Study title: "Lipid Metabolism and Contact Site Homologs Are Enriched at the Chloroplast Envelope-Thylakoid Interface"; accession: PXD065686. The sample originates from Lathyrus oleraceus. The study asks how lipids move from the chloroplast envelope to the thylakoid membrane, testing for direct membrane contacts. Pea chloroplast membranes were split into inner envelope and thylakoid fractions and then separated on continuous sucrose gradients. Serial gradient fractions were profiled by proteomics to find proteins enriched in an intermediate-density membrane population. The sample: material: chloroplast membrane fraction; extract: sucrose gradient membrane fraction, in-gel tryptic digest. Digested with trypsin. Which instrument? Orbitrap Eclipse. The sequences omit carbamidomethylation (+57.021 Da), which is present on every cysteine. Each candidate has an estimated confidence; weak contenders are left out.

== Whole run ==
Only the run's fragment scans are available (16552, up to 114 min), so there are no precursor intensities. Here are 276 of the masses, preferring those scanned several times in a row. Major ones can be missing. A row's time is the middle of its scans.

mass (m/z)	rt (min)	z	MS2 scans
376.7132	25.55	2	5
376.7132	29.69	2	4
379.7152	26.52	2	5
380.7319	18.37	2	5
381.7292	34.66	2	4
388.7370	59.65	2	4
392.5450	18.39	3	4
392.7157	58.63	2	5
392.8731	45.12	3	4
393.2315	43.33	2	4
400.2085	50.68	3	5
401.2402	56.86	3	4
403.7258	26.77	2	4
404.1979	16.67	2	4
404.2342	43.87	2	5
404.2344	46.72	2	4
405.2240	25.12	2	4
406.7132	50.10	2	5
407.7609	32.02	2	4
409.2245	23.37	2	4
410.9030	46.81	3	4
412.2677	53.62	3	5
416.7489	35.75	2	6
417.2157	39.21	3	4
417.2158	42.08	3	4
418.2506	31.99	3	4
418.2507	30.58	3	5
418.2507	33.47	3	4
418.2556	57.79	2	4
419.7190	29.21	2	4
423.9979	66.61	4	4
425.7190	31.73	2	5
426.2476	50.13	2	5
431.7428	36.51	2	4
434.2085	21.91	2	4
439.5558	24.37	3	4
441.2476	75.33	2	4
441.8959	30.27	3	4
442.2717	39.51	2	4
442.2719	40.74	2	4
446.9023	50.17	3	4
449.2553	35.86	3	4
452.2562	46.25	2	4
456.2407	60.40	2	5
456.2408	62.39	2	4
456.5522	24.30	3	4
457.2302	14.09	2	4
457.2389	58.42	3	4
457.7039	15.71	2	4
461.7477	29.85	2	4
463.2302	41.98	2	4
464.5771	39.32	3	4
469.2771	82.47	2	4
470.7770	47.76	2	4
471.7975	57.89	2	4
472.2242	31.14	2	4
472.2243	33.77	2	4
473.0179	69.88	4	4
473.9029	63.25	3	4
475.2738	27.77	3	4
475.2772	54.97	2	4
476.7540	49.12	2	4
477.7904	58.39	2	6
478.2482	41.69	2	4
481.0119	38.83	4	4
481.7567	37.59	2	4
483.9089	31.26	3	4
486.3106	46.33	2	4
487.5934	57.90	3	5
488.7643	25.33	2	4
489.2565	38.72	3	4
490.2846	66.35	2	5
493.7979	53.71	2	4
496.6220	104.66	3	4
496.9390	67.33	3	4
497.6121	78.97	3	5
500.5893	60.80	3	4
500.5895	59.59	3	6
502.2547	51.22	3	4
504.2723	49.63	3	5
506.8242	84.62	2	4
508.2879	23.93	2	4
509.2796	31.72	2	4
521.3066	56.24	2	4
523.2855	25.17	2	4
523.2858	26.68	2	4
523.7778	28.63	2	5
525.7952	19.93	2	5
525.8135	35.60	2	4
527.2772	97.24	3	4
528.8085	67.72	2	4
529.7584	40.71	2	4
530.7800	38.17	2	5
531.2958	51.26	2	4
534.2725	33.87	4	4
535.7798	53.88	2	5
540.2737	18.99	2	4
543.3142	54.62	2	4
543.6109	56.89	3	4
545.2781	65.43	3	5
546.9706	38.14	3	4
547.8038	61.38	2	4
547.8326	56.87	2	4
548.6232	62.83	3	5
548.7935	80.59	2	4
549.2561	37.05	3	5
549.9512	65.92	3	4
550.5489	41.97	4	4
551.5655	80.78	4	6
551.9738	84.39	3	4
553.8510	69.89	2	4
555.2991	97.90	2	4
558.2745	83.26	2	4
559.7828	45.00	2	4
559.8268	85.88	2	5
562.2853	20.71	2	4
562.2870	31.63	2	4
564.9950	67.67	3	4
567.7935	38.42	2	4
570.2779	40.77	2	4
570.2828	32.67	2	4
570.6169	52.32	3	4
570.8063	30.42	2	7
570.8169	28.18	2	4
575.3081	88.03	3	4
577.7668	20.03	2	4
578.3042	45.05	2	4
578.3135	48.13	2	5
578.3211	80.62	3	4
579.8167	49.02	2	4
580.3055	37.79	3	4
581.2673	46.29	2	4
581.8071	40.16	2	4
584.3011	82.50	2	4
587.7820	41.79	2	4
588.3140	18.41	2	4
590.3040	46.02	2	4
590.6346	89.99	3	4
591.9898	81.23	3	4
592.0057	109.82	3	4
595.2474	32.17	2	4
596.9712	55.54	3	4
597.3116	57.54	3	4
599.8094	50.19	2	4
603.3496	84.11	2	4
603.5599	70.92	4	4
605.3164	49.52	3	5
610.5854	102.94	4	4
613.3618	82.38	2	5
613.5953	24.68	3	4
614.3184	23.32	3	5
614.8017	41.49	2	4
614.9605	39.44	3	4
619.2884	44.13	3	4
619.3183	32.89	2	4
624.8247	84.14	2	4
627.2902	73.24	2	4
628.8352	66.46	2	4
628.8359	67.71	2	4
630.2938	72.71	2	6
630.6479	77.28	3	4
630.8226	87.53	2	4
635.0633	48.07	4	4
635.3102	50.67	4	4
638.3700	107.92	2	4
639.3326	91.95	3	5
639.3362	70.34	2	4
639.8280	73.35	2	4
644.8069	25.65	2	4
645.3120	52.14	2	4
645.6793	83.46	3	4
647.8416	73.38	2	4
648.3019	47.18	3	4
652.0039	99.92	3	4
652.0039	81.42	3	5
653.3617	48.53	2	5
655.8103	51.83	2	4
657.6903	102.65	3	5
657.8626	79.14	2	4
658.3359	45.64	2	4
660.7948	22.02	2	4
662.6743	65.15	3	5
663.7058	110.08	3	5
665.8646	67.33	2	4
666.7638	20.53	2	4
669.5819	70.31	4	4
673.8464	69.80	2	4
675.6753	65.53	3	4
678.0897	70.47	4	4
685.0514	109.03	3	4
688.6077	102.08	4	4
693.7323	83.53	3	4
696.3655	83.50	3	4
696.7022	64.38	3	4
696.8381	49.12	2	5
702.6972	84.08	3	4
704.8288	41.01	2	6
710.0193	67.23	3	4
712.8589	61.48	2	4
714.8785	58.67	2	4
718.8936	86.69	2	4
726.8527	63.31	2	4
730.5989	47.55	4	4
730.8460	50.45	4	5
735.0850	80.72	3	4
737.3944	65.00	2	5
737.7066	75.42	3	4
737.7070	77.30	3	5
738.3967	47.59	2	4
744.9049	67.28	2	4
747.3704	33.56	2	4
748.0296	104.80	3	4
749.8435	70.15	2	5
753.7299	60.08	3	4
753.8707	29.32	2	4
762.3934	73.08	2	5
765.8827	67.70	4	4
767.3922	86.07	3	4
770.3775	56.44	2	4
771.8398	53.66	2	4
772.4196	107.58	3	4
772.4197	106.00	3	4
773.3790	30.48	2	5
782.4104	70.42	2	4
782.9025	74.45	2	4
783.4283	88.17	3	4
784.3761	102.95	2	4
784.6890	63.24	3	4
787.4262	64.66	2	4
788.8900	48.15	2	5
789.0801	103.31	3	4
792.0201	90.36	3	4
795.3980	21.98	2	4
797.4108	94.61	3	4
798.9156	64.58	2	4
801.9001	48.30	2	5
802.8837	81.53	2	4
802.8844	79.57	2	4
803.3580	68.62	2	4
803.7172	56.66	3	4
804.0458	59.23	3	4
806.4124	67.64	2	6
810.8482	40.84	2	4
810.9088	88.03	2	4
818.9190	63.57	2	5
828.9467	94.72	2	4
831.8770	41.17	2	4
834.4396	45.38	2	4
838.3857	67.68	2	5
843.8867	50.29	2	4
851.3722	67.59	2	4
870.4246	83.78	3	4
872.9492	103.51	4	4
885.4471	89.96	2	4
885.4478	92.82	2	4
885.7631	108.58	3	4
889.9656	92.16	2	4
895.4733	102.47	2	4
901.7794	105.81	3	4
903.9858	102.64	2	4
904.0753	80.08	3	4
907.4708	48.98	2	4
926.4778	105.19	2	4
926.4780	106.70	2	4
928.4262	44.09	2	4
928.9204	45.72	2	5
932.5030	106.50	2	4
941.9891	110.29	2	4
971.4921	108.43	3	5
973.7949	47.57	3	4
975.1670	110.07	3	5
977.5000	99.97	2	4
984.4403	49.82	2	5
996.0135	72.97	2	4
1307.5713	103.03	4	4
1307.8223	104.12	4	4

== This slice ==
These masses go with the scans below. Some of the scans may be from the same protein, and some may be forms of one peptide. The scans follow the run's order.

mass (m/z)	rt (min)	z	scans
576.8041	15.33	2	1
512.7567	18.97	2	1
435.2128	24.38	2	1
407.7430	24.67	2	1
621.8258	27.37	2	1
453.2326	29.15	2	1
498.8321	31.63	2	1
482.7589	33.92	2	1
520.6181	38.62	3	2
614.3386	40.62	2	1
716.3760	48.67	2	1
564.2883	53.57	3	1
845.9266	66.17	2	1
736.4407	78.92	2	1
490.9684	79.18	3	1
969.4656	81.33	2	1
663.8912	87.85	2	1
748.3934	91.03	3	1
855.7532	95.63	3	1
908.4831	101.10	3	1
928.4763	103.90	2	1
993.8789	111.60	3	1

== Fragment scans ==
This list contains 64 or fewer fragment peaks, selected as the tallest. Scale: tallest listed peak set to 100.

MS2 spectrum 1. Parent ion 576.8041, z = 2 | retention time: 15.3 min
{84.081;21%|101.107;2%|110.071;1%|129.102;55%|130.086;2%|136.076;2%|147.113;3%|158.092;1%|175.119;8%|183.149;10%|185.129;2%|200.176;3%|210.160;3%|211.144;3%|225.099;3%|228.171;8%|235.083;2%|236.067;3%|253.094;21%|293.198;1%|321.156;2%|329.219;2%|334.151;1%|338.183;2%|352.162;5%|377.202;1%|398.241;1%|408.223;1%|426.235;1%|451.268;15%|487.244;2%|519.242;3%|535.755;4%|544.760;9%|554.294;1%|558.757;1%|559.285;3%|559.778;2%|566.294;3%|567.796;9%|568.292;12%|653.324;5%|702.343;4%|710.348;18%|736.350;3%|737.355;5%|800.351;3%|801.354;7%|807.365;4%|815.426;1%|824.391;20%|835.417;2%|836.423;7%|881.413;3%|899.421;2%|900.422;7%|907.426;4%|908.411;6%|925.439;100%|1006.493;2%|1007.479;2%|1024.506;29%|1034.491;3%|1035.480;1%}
Possible peptides:
1. KVTNGSDLYR | 99%
Interpreted peaks: 175.119 is y1, 338.183 is y2, 451.268 is y3, 566.294 is y4, 653.324 is y5, 710.348 is y6, 824.391 is y7, 925.439 is y8, 1024.506 is y9, 228.171 is b2, 329.219 is b3, 702.343 is b7, 815.426 is b8, 158.092 is y1-17, 321.156 is y2-17, 807.365 is y7-17, 907.426 is y8-18, 908.411 is y8-17, 1006.493 is y9-18, 1007.479 is y9-17, 210.160 is b2-18, 211.144 is b2-17, 426.235 is b4-17, 101.107 is a1, 200.176 is a2, 567.796 is p-18^2, 568.292 is p-17^2, 84.081 is Imm-K-17, 136.076 is Imm-Y
Probably co-isolated: DHVFEM(+15.99)TEK/2 at m/z 576.26, with 147.113 is y1, 253.094 is b2, 352.162 is b3, 377.202 is y3, 800.351 is y6, 899.421 is y7

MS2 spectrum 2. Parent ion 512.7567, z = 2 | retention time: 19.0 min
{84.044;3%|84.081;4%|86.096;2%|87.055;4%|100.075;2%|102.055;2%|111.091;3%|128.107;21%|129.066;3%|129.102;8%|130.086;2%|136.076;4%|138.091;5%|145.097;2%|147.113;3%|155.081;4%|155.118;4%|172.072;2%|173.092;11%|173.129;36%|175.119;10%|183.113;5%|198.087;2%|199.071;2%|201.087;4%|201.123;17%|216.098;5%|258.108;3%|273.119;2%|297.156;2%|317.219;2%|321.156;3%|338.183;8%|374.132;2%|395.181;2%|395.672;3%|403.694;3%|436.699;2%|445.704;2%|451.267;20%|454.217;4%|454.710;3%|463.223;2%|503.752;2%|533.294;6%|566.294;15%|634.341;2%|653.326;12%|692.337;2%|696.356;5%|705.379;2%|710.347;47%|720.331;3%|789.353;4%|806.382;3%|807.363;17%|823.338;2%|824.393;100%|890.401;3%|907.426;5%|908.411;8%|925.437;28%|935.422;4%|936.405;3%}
Compared with scan 1, this peptide measures about 128.09 Da lighter. Recurring here: that scan's y1, y2, y3, y4, y5, y6, y7 and y8. Shifted by that mass: scan 1's b3 to 201.123 (b2 here).
Possible peptides:
1. VTNGSDLYR | 99%
Interpreted peaks: 175.119 is y1, 338.183 is y2, 451.267 is y3, 566.294 is y4, 653.326 is y5, 710.347 is y6, 824.393 is y7, 925.437 is y8, 463.223 is y8^2, 201.123 is b2, 321.156 is y2-17, 692.337 is y6-18, 806.382 is y7-18, 807.363 is y7-17, 403.694 is y7-18^2, 907.426 is y8-18, 908.411 is y8-17, 454.217 is y8-18^2, 454.710 is y8-17^2, 183.113 is b2-18, 297.156 is b3-18, 173.129 is a2, 503.752 is p-18^2, 172.072 is int. NG, 198.087 is int. TN-18, 216.098 is int. TN, 273.119 is int. TNG, 374.132 is int. NGSD, 86.096 is Imm-L/I, 87.055 is Imm-N, 136.076 is Imm-Y

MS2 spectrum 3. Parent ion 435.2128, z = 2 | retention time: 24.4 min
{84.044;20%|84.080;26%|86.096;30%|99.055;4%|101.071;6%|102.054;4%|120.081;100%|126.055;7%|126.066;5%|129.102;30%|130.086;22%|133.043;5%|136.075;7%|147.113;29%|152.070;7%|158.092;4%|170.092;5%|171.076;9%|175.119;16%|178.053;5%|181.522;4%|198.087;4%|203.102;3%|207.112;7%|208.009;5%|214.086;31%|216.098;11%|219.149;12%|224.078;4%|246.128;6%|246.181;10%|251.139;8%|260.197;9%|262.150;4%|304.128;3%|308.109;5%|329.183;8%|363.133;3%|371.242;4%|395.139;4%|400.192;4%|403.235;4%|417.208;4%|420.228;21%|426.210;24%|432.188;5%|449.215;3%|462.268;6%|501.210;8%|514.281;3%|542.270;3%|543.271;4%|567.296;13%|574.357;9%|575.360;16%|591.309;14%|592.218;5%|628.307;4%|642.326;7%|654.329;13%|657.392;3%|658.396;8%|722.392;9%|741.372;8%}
Possible peptides:
1. QSSFCLK | 99%
Interpreted peaks: 147.113 is y1, 260.197 is y2, 420.228 is y3, 567.296 is y4, 654.329 is y5, 216.098 is b2, 129.102 is y1-18, 130.086 is y1-17, 198.087 is b2-18, 432.188 is b4-18, 592.218 is b5-18, 101.071 is a1, 426.210 is p-18^2, 308.109 is int. FC, 395.139 is int. SFC, 84.044 is Imm-Q-17, 84.080 is Imm-K-17, 86.096 is Imm-L/I, 120.081 is Imm-F, 133.043 is Imm-C(cam)

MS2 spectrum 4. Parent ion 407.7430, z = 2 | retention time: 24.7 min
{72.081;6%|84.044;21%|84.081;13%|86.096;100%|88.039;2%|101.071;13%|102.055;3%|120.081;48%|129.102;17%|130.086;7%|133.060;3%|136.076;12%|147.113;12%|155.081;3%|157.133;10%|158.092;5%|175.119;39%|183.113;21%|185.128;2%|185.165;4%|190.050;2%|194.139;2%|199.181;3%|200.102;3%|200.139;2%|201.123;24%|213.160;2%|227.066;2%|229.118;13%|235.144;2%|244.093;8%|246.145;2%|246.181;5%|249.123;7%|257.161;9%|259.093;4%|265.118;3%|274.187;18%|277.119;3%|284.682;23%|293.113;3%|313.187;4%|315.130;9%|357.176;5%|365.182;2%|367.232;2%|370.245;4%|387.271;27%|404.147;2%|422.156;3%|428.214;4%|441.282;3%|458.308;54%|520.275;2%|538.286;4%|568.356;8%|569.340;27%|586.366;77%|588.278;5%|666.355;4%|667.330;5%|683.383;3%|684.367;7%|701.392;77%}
Possible peptides:
1. LDQALVR | 99%
Interpreted peaks: 175.119 is y1, 274.187 is y2, 387.271 is y3, 458.308 is y4, 586.366 is y5, 701.392 is y6, 229.118 is b2, 357.176 is b3, 428.214 is b4, 158.092 is y1-17, 257.161 is y2-17, 370.245 is y3-17, 441.282 is y4-17, 569.340 is y5-17, 683.383 is y6-18, 684.367 is y6-17, 201.123 is a2, 157.133 is int. AL-28, 185.128 is int. AL, 185.165 is int. LV-28, 200.102 is int. QA, 213.160 is int. LV, 244.093 is int. DQ, 313.187 is int. QAL, 315.130 is int. DQA, 72.081 is Imm-V, 84.044 is Imm-Q-17, 86.096 is Imm-L/I, 88.039 is Imm-D, 101.071 is Imm-Q

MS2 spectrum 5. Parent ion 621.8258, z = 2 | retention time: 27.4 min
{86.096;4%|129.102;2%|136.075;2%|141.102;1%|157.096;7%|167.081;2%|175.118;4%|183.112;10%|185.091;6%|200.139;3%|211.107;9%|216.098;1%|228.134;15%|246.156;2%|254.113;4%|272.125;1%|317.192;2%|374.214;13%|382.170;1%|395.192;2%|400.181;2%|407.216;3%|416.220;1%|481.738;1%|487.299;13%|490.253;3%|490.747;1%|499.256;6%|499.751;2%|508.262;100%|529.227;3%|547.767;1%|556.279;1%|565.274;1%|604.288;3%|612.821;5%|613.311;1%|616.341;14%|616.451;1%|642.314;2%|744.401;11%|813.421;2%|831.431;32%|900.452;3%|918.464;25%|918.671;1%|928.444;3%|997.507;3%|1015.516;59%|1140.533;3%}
Possible peptides:
1. LNPSSQELGAAR | 99%
Interpreted peaks: 175.118 is y1, 246.156 is y2, 317.192 is y3, 374.214 is y4, 487.299 is y5, 616.341 is y6, 744.401 is y7, 831.431 is y8, 416.220 is y8^2, 918.464 is y9, 1015.516 is y10, 508.262 is y10^2, 228.134 is b2, 499.256 is b5, 813.421 is y8-18, 407.216 is y8-18^2, 900.452 is y9-18, 499.751 is y10-17^2, 556.279 is y11-18^2, 211.107 is b2-17, 395.192 is b4-17, 200.139 is a2, 612.821 is p-18^2, 613.311 is p-17^2, 157.096 is int. PS-28, 167.081 is int. PS-18, 185.091 is int. PS, 216.098 is int. SQ, 254.113 is int. PSS-18, 272.125 is int. PSS, 400.181 is int. PSSQ, 529.227 is int. PSSQE, 642.314 is int. PSSQEL, 86.096 is Imm-L/I

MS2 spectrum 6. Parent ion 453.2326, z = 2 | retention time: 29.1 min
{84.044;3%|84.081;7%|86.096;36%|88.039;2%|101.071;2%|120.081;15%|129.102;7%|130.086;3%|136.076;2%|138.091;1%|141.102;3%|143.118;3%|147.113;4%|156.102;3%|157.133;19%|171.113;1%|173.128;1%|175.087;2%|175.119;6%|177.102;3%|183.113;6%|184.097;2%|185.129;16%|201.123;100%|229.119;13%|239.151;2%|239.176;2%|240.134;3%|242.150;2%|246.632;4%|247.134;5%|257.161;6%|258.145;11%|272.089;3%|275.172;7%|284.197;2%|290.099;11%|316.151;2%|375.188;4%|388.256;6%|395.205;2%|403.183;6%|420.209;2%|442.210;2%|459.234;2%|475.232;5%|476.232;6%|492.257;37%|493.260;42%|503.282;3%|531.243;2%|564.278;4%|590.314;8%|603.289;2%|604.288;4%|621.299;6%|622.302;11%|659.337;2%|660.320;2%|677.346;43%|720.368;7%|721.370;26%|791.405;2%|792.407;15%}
Possible peptides:
1. DLSSDLQK | 99%
Interpreted peaks: 147.113 is y1, 275.172 is y2, 388.256 is y3, 503.282 is y4, 590.314 is y5, 677.346 is y6, 229.119 is b2, 316.151 is b3, 403.183 is b4, 129.102 is y1-18, 130.086 is y1-17, 257.161 is y2-18, 258.145 is y2-17, 659.337 is y6-18, 660.320 is y6-17, 88.039 is a1, 201.123 is a2, 375.188 is a4, 242.150 is int. LQ, 272.089 is int. SSD-18, 290.099 is int. SSD, 84.044 is Imm-Q-17, 84.081 is Imm-K-17, 86.096 is Imm-L/I, 101.071 is Imm-Q
Probably co-isolated: LAVEPGYR/2 at m/z 452.75, with 175.119 is y1, 185.129 is b2, 284.197 is b3, 395.205 is y3, 492.257 is y4, 621.299 is y5, 720.368 is y6, 791.405 is y7

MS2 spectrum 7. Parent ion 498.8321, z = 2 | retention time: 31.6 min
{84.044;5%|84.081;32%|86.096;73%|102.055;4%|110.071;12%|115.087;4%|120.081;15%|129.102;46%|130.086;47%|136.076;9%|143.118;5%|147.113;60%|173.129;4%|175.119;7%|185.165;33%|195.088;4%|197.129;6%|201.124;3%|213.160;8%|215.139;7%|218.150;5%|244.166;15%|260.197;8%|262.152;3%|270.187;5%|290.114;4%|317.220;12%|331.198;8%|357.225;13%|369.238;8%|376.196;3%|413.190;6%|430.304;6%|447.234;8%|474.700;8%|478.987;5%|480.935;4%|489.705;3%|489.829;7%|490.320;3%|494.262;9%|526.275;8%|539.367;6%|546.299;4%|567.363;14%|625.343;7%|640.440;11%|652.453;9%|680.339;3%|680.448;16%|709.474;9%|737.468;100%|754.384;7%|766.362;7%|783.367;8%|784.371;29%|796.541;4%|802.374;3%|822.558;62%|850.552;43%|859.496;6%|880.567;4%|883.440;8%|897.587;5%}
Possible peptides:
1. VTRPILGIK | 99%
Interpreted peaks: 147.113 is y1, 260.197 is y2, 317.220 is y3, 430.304 is y4, 640.440 is y6, 796.541 is y7, 897.587 is y8, 201.124 is b2, 357.225 is b3, 567.363 is b5, 680.448 is b6, 737.468 is b7, 369.238 is b7^2, 850.552 is b8, 129.102 is y1-18, 130.086 is y1-17, 880.567 is y8-17, 173.129 is a2, 539.367 is a5, 652.453 is a6, 709.474 is a7, 822.558 is a8, 489.829 is p-18^2, 490.320 is p-17^2, 84.081 is Imm-K-17, 86.096 is Imm-L/I

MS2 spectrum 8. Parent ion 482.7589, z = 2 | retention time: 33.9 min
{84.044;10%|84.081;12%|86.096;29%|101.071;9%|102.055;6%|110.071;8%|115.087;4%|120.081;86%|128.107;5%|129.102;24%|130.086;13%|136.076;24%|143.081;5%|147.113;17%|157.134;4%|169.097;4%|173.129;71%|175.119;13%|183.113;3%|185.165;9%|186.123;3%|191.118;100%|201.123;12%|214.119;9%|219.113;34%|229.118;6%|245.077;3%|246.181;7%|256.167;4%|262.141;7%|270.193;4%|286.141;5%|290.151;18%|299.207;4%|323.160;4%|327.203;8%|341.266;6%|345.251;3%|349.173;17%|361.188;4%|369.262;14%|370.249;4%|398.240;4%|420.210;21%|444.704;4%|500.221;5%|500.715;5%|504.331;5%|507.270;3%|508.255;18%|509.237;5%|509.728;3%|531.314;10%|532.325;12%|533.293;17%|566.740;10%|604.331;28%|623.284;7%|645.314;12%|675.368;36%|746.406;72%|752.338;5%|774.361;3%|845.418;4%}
Possible peptides:
1. AFAAALASDK | 99%
Interpreted peaks: 147.113 is y1, 262.141 is y2, 349.173 is y3, 420.210 is y4, 533.293 is y5, 604.331 is y6, 675.368 is y7, 746.406 is y8, 219.113 is b2, 290.151 is b3, 361.188 is b4, 129.102 is y1-18, 130.086 is y1-17, 191.118 is a2, 115.087 is int. AA-28, 143.081 is int. AA, 214.119 is int. AAA, 256.167 is int. AAL, 327.203 is int. AAAL, 84.081 is Imm-K-17, 86.096 is Imm-L/I, 120.081 is Imm-F

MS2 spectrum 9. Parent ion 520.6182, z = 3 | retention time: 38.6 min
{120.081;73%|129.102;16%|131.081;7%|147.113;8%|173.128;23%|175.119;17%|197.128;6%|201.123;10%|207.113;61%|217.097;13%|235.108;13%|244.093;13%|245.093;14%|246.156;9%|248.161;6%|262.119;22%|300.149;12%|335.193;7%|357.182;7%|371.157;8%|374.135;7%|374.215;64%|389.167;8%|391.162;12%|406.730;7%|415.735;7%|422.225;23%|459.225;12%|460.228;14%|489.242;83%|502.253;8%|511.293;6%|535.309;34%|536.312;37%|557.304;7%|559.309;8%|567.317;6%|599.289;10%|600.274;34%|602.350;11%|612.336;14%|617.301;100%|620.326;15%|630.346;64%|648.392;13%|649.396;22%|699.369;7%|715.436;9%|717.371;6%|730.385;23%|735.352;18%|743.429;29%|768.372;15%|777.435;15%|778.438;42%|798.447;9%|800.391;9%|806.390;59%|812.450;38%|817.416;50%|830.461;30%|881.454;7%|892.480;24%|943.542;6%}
Possible peptides:
1. KISETAISLQDGAAR | 99%
Interpreted peaks: 175.119 is y1, 246.156 is y2, 374.215 is y4, 489.242 is y5, 617.301 is y6, 730.385 is y7, 817.416 is y8, 559.309 is b5, 630.346 is b6, 743.429 is b7, 830.461 is b8, 415.735 is b8^2, 943.542 is b9, 536.312 is b10^2, 599.289 is y6-18, 600.274 is y6-17, 300.149 is y6-18^2, 800.391 is y8-17, 612.336 is b6-18, 812.450 is b8-18, 406.730 is b8-18^2, 602.350 is a6, 715.436 is a7, 173.128 is int. IS-28, 201.123 is int. IS, 244.093 is int. QD, 389.167 is int. SETA
Probably co-isolated: FNEIISSTK/2 at m/z 519.78, with 147.113 is y1, 248.161 is y2, 262.119 is b2, 335.193 is y3, 391.162 is b3, 422.225 is y4, 535.309 is y5, 648.392 is y6, 777.435 is y7

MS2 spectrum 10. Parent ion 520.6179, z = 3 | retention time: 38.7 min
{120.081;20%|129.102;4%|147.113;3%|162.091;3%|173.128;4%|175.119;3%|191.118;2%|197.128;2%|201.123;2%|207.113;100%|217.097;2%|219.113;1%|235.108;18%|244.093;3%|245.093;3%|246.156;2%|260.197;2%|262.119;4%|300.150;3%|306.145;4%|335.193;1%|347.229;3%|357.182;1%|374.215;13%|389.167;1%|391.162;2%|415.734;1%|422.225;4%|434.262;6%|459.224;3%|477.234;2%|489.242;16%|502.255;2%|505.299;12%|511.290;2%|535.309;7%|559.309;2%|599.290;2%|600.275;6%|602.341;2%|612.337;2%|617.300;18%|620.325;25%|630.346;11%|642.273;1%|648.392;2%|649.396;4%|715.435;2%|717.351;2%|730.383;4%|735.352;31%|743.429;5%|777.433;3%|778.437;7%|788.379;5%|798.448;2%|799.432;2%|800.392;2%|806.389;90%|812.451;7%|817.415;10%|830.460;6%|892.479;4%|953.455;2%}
The same precursor as scan 9 and at about the same time. The peaks in common include scan 9's b8^2, y1, y2, y4, y5, y6, y7 and y8.
Possible peptides:
1. KISETAISLQDGAAR | 99%
Interpreted peaks: 175.119 is y1, 246.156 is y2, 374.215 is y4, 489.242 is y5, 617.300 is y6, 730.383 is y7, 817.415 is y8, 559.309 is b5, 630.346 is b6, 743.429 is b7, 830.460 is b8, 415.734 is b8^2, 599.290 is y6-18, 600.275 is y6-17, 300.150 is y6-18^2, 800.392 is y8-17, 612.337 is b6-18, 812.451 is b8-18, 715.435 is a7, 244.093 is int. DGA, 389.167 is int. SETA
Probably co-isolated: FNEIISSTK/2 at m/z 519.78, with 147.113 is y1, 262.119 is b2, 335.193 is y3, 391.162 is b3, 422.225 is y4, 535.309 is y5, 648.392 is y6, 777.433 is y7

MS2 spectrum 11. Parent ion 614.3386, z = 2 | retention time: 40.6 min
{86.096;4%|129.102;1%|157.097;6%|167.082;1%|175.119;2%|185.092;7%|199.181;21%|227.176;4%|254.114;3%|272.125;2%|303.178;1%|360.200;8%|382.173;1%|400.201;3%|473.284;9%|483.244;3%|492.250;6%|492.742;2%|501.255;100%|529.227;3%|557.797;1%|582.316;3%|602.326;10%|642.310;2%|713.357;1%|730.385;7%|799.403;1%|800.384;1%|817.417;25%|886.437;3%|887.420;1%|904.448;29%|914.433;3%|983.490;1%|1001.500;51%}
Possible peptides:
1. LIPSSQELGGAR | 99%
Interpreted peaks: 175.119 is y1, 303.178 is y3, 360.200 is y4, 473.284 is y5, 602.326 is y6, 730.385 is y7, 817.417 is y8, 904.448 is y9, 1001.500 is y10, 501.255 is y10^2, 557.797 is y11^2, 227.176 is b2, 713.357 is y7-17, 799.403 is y8-18, 800.384 is y8-17, 886.437 is y9-18, 887.420 is y9-17, 983.490 is y10-18, 492.250 is y10-18^2, 492.742 is y10-17^2, 199.181 is a2, 157.097 is int. PS-28, 167.082 is int. PS-18, 185.092 is int. PS, 254.114 is int. PSS-18, 272.125 is int. PSS, 529.227 is int. PSSQE, 642.310 is int. PSSQEL, 86.096 is Imm-L/I

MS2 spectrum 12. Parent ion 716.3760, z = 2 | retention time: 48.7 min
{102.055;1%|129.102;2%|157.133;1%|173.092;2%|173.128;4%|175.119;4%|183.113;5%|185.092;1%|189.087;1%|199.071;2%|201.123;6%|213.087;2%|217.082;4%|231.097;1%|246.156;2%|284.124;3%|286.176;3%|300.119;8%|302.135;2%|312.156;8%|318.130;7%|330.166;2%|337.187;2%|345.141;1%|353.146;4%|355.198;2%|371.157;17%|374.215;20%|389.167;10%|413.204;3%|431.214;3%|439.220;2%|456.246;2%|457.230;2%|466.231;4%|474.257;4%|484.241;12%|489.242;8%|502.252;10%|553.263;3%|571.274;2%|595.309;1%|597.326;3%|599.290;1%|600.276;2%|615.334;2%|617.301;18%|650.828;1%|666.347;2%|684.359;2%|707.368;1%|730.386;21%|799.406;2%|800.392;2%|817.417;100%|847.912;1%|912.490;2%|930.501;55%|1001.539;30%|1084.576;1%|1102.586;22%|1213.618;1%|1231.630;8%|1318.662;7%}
Relative to scan 10, the neutral mass is about 128.09 Da lighter. The peaks in common include that scan's y1, y2, y4, y5, y6, y7 and y8. Shifted by that mass: that scan's b5 to 431.214 (b4 here), b6 to 502.252 (b5 here), b7 to 615.334 (b6 here).
Possible peptides:
1. ISETAISLQDGAAR | 99%
Interpreted peaks: 175.119 is y1, 246.156 is y2, 374.215 is y4, 489.242 is y5, 617.301 is y6, 730.386 is y7, 817.417 is y8, 930.501 is y9, 1001.539 is y10, 1102.586 is y11, 1231.630 is y12, 1318.662 is y13, 201.123 is b2, 330.166 is b3, 431.214 is b4, 502.252 is b5, 615.334 is b6, 599.290 is y6-18, 600.276 is y6-17, 799.406 is y8-18, 800.392 is y8-17, 912.490 is y9-18, 1084.576 is y11-18, 1213.618 is y12-18, 650.828 is y13-18^2, 183.113 is b2-18, 312.156 is b3-18, 413.204 is b4-18, 484.241 is b5-18, 597.326 is b6-18, 684.359 is b7-18, 173.128 is a2, 474.257 is a5, 707.368 is p-18^2, 173.092 is int. TA, 189.087 is int. SE-28, 199.071 is int. SE-18, 213.087 is int. ET-18, 217.082 is int. SE, 231.097 is int. ET, 284.124 is int. ETA-18, 286.176 is int. TAI, 300.119 is int. SET-18, 302.135 is int. ETA, 318.130 is int. SET, 389.167 is int. SETA, 102.055 is Imm-E

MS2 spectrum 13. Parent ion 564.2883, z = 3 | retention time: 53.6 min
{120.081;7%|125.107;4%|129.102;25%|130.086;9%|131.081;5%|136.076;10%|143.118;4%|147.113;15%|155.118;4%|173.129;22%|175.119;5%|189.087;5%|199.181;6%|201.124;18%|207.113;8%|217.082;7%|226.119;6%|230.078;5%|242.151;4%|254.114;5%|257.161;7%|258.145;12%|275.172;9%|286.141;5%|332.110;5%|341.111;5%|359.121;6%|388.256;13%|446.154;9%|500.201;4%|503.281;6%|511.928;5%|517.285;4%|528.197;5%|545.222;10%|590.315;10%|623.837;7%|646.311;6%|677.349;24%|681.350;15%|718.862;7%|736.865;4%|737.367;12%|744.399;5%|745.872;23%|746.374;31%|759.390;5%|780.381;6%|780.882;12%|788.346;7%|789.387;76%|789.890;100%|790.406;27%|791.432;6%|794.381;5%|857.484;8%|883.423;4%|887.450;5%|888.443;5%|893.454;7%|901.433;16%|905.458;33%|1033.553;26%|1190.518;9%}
Relative to scan 6, this peptide measures about 785.39 Da heavier. Recurring here: scan 6's y1, y2, y3, y4, y5 and y6.
Possible peptides:
1. LSEDNVKDLSSDLQK | 99%
Interpreted peaks: 147.113 is y1, 275.172 is y2, 388.256 is y3, 503.281 is y4, 590.315 is y5, 677.349 is y6, 905.458 is y8, 1033.553 is y9, 517.285 is y9^2, 623.837 is y11^2, 681.350 is y12^2, 745.872 is y13^2, 789.387 is y14^2, 201.124 is b2, 901.433 is b8, 129.102 is y1-18, 130.086 is y1-17, 257.161 is y2-18, 258.145 is y2-17, 887.450 is y8-18, 736.865 is y13-18^2, 780.381 is y14-18^2, 780.882 is y14-17^2, 883.423 is b8-18, 173.129 is a2, 189.087 is int. SE-28, 217.082 is int. SE, 230.078 is int. DN, 242.151 is int. LQ, 332.110 is int. SED, 341.111 is int. EDN-18, 359.121 is int. EDN, 446.154 is int. SEDN, 746.374 is y13^2 iso1, 789.890 is y14^2 iso1

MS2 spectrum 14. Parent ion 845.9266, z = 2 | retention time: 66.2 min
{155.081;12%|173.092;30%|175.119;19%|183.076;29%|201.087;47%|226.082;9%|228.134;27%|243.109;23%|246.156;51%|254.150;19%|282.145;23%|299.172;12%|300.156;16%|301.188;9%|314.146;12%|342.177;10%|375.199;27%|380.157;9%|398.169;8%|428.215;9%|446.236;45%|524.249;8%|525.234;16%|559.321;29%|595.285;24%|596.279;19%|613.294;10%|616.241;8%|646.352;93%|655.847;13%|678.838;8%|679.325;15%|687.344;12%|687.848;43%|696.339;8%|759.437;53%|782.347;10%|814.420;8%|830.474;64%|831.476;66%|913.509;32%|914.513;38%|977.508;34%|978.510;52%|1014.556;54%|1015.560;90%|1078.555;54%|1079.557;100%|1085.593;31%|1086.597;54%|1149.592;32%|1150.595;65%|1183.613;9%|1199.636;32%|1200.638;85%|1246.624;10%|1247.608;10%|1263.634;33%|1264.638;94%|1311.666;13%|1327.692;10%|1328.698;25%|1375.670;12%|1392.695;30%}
Possible peptides:
1. EAVQNATM(+15.99)ALSLAEAR | 99%
Interpreted peaks: 175.119 is y1, 246.156 is y2, 375.199 is y3, 446.236 is y4, 559.321 is y5, 646.352 is y6, 759.437 is y7, 830.474 is y8, 977.508 is y9, 1078.555 is y10, 1149.592 is y11, 1263.634 is y12, 201.087 is b2, 300.156 is b3, 428.215 is b4, 613.294 is b6, 913.509 is y9-64, 1014.556 is y10-64, 1085.593 is y11-64, 1199.636 is y12-64, 1327.692 is y13-64, 687.344 is y13-18^2, 183.076 is b2-18, 282.145 is b3-18, 524.249 is b5-18, 525.234 is b5-17, 595.285 is b6-18, 173.092 is a2, 228.134 is int. VQ, 243.109 is int. QN, 299.172 is int. AVQ, 314.146 is int. QNA, 342.177 is int. VQN, 831.476 is y8 iso1

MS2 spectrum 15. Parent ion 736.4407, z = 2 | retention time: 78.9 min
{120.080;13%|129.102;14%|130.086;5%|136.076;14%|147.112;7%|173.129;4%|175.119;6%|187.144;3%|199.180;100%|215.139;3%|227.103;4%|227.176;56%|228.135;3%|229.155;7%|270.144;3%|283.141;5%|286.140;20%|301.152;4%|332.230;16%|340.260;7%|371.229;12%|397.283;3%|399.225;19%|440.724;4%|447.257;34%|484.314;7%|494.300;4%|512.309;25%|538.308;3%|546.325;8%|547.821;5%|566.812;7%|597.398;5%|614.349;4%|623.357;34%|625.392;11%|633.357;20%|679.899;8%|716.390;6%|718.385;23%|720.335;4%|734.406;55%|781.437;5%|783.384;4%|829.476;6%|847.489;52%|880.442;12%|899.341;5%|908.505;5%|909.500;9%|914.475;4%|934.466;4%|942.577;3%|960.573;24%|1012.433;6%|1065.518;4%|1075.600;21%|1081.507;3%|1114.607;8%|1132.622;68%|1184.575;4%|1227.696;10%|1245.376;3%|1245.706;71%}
Possible peptides:
1. LILGDIITSVN(+0.98)GKK | 99%
Interpreted peaks: 147.112 is y1, 332.230 is y3, 447.257 is y4, 546.325 is y5, 633.357 is y6, 734.406 is y7, 847.489 is y8, 960.573 is y9, 1075.600 is y10, 538.308 is y10^2, 1132.622 is y11, 566.812 is y11^2, 1245.706 is y12, 623.357 is y12^2, 679.899 is y13^2, 227.176 is b2, 340.260 is b3, 397.283 is b4, 512.309 is b5, 625.392 is b6, 129.102 is y1-18, 130.086 is y1-17, 716.390 is y7-18, 829.476 is y8-18, 1114.607 is y11-18, 1227.696 is y12-18, 614.349 is y12-18^2, 494.300 is b5-18, 199.180 is a2, 484.314 is a5, 597.398 is a6, 187.144 is int. IT-28, 215.139 is int. IT, 286.140 is int. LGD, 301.152 is int. N(+0.98)GK, 399.225 is int. ILGD

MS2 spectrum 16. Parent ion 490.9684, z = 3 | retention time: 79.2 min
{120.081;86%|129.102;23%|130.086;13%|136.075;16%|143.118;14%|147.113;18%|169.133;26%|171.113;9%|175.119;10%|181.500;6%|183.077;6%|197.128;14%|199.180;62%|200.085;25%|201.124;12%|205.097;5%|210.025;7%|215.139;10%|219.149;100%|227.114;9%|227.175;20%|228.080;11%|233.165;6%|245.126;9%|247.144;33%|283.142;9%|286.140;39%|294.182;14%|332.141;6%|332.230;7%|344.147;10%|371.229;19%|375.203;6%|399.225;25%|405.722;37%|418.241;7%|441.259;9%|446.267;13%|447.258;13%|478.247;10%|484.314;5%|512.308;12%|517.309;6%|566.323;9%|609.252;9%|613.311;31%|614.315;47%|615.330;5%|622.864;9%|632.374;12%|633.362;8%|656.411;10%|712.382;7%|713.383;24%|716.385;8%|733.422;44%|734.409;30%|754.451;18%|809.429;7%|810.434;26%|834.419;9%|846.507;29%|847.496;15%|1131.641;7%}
Relative to scan 15, this peptide measures about 0.98 Da lighter. Recurring here: scan 15's b2, b5, y1 and y3. Shifted by that mass, divided by the ion's charge: scan 15's y6 to 632.374, y7 to 733.422, y8 to 846.507, y11 to 1131.641, y11^2 to 566.323.
Possible peptides:
1. LILGDIITSVNGKK | 99%
Interpreted peaks: 147.113 is y1, 332.230 is y3, 632.374 is y6, 733.422 is y7, 846.507 is y8, 1131.641 is y11, 566.323 is y11^2, 622.864 is y12^2, 227.175 is b2, 512.308 is b5, 129.102 is y1-18, 130.086 is y1-17, 199.180 is a2, 484.314 is a5, 286.140 is int. LGD, 399.225 is int. ILGD

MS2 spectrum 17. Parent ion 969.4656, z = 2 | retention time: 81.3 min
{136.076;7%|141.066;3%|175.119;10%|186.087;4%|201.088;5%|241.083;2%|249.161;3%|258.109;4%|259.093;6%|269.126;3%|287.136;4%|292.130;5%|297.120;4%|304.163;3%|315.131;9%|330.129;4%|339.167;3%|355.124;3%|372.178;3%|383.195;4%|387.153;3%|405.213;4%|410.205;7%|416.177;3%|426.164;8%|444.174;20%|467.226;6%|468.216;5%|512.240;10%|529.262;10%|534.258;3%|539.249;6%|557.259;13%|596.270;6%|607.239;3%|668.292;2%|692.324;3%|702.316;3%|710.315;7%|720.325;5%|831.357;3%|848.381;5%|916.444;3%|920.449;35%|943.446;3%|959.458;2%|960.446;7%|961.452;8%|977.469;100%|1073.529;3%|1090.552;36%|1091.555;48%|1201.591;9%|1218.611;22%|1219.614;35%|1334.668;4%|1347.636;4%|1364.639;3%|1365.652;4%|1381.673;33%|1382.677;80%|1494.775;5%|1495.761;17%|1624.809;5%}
Possible peptides:
1. GGAEEIYQLGPLNEYER | 99%
Interpreted peaks: 175.119 is y1, 304.163 is y2, 467.226 is y3, 596.270 is y4, 710.315 is y5, 920.449 is y7, 977.469 is y8, 1090.552 is y9, 1218.611 is y10, 1381.673 is y11, 1494.775 is y12, 186.087 is b3, 315.131 is b4, 444.174 is b5, 557.259 is b6, 720.325 is b7, 848.381 is b8, 961.452 is b9, 287.136 is y2-17, 959.458 is y8-18, 1073.529 is y9-17, 1201.591 is y10-17, 1364.639 is y11-17, 297.120 is b4-18, 426.164 is b5-18, 539.249 is b6-18, 702.316 is b7-18, 831.357 is b8-17, 943.446 is b9-18, 416.177 is a5, 529.262 is a6, 692.324 is a7, 201.088 is int. AE, 241.083 is int. EE-18, 258.109 is int. GAE, 259.093 is int. EE, 292.130 is int. YQ, 330.129 is int. AEE, 372.178 is int. EEI, 387.153 is int. GAEE, 405.213 is int. IYQ, 534.258 is int. EIYQ, 136.076 is Imm-Y, 1091.555 is y9 iso1

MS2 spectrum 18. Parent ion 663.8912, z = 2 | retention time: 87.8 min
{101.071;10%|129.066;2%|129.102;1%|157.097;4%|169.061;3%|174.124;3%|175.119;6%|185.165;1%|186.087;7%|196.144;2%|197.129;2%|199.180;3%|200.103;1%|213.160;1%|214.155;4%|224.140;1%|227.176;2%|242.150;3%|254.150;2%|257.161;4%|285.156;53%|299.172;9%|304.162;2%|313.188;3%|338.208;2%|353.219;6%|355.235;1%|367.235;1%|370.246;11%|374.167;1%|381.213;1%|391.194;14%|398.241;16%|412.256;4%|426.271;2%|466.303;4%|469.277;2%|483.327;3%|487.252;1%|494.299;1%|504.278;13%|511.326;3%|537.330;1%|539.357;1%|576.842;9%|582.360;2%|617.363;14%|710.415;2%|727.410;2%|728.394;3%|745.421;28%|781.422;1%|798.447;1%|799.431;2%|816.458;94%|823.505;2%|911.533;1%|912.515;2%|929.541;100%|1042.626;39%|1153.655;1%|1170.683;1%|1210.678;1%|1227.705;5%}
Possible peptides:
1. VGQIIAQLLSER | 99%
Interpreted peaks: 175.119 is y1, 304.162 is y2, 391.194 is y3, 504.278 is y4, 617.363 is y5, 745.421 is y6, 816.458 is y7, 929.541 is y8, 1042.626 is y9, 1170.683 is y10, 1227.705 is y11, 157.097 is b2, 285.156 is b3, 398.241 is b4, 511.326 is b5, 582.360 is b6, 710.415 is b7, 823.505 is b8, 374.167 is y3-17, 487.252 is y4-17, 727.410 is y6-18, 728.394 is y6-17, 798.447 is y7-18, 799.431 is y7-17, 911.533 is y8-18, 912.515 is y8-17, 1153.655 is y10-17, 576.842 is y10-18^2, 1210.678 is y11-17, 381.213 is b4-17, 494.299 is b5-17, 129.102 is a2, 257.161 is a3, 370.246 is a4, 483.327 is a5, 186.087 is int. GQ, 199.180 is int. II-28, 200.103 is int. AQ, 214.155 is int. QI-28, 227.176 is int. II, 242.150 is int. QI, 299.172 is int. GQI, 313.188 is int. IAQ, 355.235 is int. QII, 412.256 is int. GQII, 426.271 is int. QIIA, 101.071 is Imm-Q

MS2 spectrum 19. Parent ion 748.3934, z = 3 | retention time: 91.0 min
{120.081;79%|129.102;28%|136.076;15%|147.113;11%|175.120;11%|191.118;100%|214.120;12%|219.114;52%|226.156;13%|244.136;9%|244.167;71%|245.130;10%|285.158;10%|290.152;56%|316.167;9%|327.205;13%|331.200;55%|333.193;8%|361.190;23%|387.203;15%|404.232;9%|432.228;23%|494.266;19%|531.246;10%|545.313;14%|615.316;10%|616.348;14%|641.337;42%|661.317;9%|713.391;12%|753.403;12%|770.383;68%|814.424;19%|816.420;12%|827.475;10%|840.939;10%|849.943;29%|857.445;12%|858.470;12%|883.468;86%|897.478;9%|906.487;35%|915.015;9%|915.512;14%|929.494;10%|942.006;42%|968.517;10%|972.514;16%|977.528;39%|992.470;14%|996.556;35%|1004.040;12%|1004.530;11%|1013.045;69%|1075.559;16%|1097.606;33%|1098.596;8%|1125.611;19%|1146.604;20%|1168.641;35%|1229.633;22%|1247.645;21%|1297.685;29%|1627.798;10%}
Against scan 8, the neutral mass is about 1278.66 Da heavier. Shared peaks include scan 8's b2, b3, b4 and y1.
Possible peptides:
1. AFAAALASDKEATLLEFYSPK | 99%
Interpreted peaks: 147.113 is y1, 244.167 is y2, 331.200 is y3, 494.266 is y4, 641.337 is y5, 770.383 is y6, 883.468 is y7, 996.556 is y8, 1097.606 is y9, 1168.641 is y10, 1297.685 is y11, 713.391 is y12^2, 814.424 is y14^2, 849.943 is y15^2, 906.487 is y16^2, 942.006 is y17^2, 977.528 is y18^2, 1013.045 is y19^2, 219.114 is b2, 290.152 is b3, 361.190 is b4, 432.228 is b5, 545.313 is b6, 616.348 is b7, 1075.559 is b11, 1146.604 is b12, 1247.645 is b13, 129.102 is y1-18, 226.156 is y2-18, 840.939 is y15-18^2, 897.478 is y16-18^2, 968.517 is y18-18^2, 1004.040 is y19-18^2, 1004.530 is y19-17^2, 929.494 is b10-17, 1229.633 is b13-18, 615.316 is b13-18^2, 191.118 is a2, 404.232 is a5, 214.120 is int. AAA, 327.205 is int. AAAL, 120.081 is Imm-F, 136.076 is Imm-Y

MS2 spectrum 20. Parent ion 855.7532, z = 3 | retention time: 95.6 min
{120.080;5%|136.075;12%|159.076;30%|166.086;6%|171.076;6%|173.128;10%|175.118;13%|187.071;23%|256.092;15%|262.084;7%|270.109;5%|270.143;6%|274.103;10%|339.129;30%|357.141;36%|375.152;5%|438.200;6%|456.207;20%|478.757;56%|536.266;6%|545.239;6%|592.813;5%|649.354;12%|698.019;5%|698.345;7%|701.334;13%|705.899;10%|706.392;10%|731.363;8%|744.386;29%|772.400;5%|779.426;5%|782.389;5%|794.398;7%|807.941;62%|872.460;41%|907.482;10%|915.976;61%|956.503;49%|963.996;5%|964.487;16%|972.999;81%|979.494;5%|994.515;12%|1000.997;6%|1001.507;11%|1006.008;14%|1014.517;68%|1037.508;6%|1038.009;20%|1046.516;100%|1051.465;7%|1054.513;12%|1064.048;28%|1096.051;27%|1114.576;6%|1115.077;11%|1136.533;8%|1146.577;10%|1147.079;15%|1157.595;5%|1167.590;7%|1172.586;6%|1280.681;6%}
Possible peptides:
1. DASTVM(+15.99)NSEGFILLDVRPNWER | 99%
Interpreted peaks: 175.118 is y1, 701.334 is y5, 956.503 is y7, 478.757 is y7^2, 536.266 is y8^2, 592.813 is y9^2, 649.354 is y10^2, 705.899 is y11^2, 779.426 is y12^2, 807.941 is y13^2, 872.460 is y14^2, 915.976 is y15^2, 972.999 is y16^2, 1046.516 is y17^2, 1096.051 is y18^2, 1146.577 is y19^2, 187.071 is b2, 274.103 is b3, 375.152 is b4, 1054.513 is y8-17, 1167.590 is y9-17, 1280.681 is y10-17, 963.996 is y16-18^2, 964.487 is y16-17^2, 1014.517 is y17-64^2, 1037.508 is y17-18^2, 1038.009 is y17-17^2, 1064.048 is y18-64^2, 1114.576 is y19-64^2, 256.092 is b3-18, 357.141 is b4-18, 456.207 is b5-18, 159.076 is a2, 262.084 is int. M(+15.99)N, 120.080 is Imm-F, 1115.077 is y19-64^2 iso1, 1147.079 is y19^2 iso1

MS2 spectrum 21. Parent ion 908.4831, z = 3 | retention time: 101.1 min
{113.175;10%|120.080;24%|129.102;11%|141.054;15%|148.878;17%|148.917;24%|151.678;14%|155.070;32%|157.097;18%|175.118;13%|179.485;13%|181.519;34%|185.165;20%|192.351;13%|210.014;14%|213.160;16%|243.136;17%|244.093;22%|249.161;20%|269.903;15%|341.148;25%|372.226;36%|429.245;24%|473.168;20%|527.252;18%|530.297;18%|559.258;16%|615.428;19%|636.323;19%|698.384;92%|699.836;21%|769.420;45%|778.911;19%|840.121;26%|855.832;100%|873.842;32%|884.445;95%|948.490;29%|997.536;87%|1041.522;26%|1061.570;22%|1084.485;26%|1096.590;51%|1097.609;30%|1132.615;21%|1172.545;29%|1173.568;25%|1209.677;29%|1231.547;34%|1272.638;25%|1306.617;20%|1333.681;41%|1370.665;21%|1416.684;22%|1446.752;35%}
Possible peptides:
1. FAPDQSVEQLGVSGVLVLDAPATGPAGK | 90%
Interpreted peaks: 372.226 is y4, 429.245 is y5, 530.297 is y6, 698.384 is y8, 769.420 is y9, 884.445 is y10, 997.536 is y11, 1096.590 is y12, 1209.677 is y13, 559.258 is b5, 1172.545 is b11, 129.102 is y1-18, 341.148 is int. PDQ, 120.080 is Imm-F

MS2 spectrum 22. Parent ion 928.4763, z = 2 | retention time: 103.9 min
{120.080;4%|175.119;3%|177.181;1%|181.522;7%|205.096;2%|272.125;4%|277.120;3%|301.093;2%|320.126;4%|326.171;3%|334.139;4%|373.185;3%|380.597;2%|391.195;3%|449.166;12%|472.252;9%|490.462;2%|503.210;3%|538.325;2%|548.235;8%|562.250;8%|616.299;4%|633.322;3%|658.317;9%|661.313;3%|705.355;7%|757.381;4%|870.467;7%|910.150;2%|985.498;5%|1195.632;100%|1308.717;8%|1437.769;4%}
Possible peptides:
1. VDGFEIPLDLVGEPAER | 99%
Interpreted peaks: 175.119 is y1, 472.252 is y4, 658.317 is y6, 757.381 is y7, 870.467 is y8, 985.498 is y9, 1195.632 is y11, 1308.717 is y12, 1437.769 is y13, 272.125 is b3, 548.235 is b5, 661.313 is b6, 633.322 is a6, 205.096 is int. GF, 277.120 is int. FE, 320.126 is int. DGF, 326.171 is int. PLD, 334.139 is int. GFE, 449.166 is int. DGFE, 538.325 is int. PLDLV, 120.080 is Imm-F

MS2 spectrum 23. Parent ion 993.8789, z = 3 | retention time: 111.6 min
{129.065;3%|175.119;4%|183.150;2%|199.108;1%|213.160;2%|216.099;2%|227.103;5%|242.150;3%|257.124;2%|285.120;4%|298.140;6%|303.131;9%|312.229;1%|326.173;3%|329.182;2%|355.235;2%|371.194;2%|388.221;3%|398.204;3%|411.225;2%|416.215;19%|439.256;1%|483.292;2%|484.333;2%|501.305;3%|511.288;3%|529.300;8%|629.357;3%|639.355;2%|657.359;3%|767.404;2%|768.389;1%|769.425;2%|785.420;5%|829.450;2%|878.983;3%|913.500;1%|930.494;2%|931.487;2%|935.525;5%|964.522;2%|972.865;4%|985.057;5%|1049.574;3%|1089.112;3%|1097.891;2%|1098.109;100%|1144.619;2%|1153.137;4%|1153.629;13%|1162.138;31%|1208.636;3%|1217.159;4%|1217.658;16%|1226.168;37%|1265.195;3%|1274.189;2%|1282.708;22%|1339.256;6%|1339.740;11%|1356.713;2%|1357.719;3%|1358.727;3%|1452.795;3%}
Possible peptides:
1. SSQLLQQPEVIVTTVEEVSSNARPLVR | 99%
Interpreted peaks: 175.119 is y1, 829.450 is y15^2, 878.983 is y16^2, 935.525 is y17^2, 985.057 is y18^2, 1049.574 is y19^2, 1098.109 is y20^2, 1162.138 is y21^2, 1226.168 is y22^2, 1282.708 is y23^2, 1339.256 is y24^2, 303.131 is b3, 416.215 is b4, 529.300 is b5, 657.359 is b6, 785.420 is b7, 1089.112 is y20-18^2, 1153.137 is y21-18^2, 1153.629 is y21-17^2, 1217.159 is y22-18^2, 1217.658 is y22-17^2, 1274.189 is y23-17^2, 285.120 is b3-18, 398.204 is b4-18, 511.288 is b5-18, 767.404 is b7-18, 768.389 is b7-17, 388.221 is a4, 501.305 is a5, 199.108 is int. PE-28, 213.160 is int. VI, 216.099 is int. SQ, 227.103 is int. PE, 242.150 is int. QL, 257.124 is int. QQ, 312.229 is int. VIV, 326.173 is int. PEV, 329.182 is int. SQL, 355.235 is int. QLL, 439.256 is int. PEVI, 483.292 is int. QLLQ

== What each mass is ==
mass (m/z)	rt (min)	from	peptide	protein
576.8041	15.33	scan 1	KVTNGSDLYR	Protease Do-like 1 (A0A9D5GUQ2)
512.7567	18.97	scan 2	VTNGSDLYR	Protease Do-like 1 (A0A9D5GUQ2)
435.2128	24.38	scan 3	QSSFCLK	Thioredoxin domain-containing protein (A0A9D4W8A5)
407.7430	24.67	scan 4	LDQALVR	Septum site-determining protein minD chloroplastic (A0A9D5GWZ4)
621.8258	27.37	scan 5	LNPSSQELGAAR	AB80
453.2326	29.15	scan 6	DLSSDLQK	Ribosome-recycling factor, chloroplastic (A0A9D4W348)
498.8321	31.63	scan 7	VTRPILGIK	Protease Do-like 1 (A0A9D5GUQ2)
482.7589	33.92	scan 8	AFAAALASDK	Thioredoxin domain-containing protein (A0A9D4W8A5)
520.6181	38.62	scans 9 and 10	KISETAISLQDGAAR	K(+) efflux antiporter 2 (A0A9D4XHX9)
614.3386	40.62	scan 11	LIPSSQELGGAR	a variant or close relative of AB80
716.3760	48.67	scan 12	ISETAISLQDGAAR	K(+) efflux antiporter 2 (A0A9D4XHX9)
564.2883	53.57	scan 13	LSEDNVKDLSSDLQK	Ribosome-recycling factor, chloroplastic (A0A9D4W348)
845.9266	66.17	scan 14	EAVQNATM(+15.99)ALSLAEAR	K(+) efflux antiporter 2 (A0A9D4XHX9)
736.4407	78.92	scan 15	LILGDIITSVN(+0.98)GKK	Protease Do-like 1 (A0A9D5GUQ2)
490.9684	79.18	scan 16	LILGDIITSVNGKK	Protease Do-like 1 (A0A9D5GUQ2)
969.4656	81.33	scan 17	GGAEEIYQLGPLNEYER	MDH
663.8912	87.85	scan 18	VGQIIAQLLSER	K(+) efflux antiporter 2 (A0A9D4XHX9)
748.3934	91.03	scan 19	AFAAALASDKEATLLEFYSPK	Thioredoxin domain-containing protein (A0A9D4W8A5)
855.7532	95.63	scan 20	DASTVM(+15.99)NSEGFILLDVRPNWER	Rhodanese-like domain-containing protein 10 (A0A9D4VZX6)
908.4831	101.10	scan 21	FAPDQSVEQLGVSGVLVLDAPATGPAGK	Protease Do-like 1 (A0A9D5GUQ2)
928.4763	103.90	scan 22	VDGFEIPLDLVGEPAER	NAD(P)-binding domain-containing protein (A0A9D4YFR8)
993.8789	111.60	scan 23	SSQLLQQPEVIVTTVEEVSSNARPLVR	K(+) efflux antiporter 2 (A0A9D4XHX9)

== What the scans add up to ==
- Scans 1, 2, 7, 15, 16 and 21: 5 peptides of Protease Do-like 1 (KIW84_011471, A0A9D5GUQ2). These scans cover residues 329-365 and 379-401 of its 436 residues.
- Scans 3, 8 and 19: 3 peptides of Thioredoxin domain-containing protein (KIW84_063695, A0A9D4W8A5). These scans cover residues 27-33 and 127-147 of its 235 residues.
- Scans 5 and 11: 2 peptides of Chlorophyll a-b binding protein AB80, chloroplastic (AB80, P07371) or of its close relatives.
- Scans 6 and 13: 2 peptides of Ribosome-recycling factor, chloroplastic (KIW84_061683, A0A9D4W348). These scans cover residues 230-244 of its 267 residues.
- Scans 9, 10, 12, 14, 18 and 23: 5 peptides of K(+) efflux antiporter 2 (KIW84_045189, A0A9D4XHX9). These scans cover residues 153-167, 191-206, 521-547 and 992-1003 of its 1171 residues.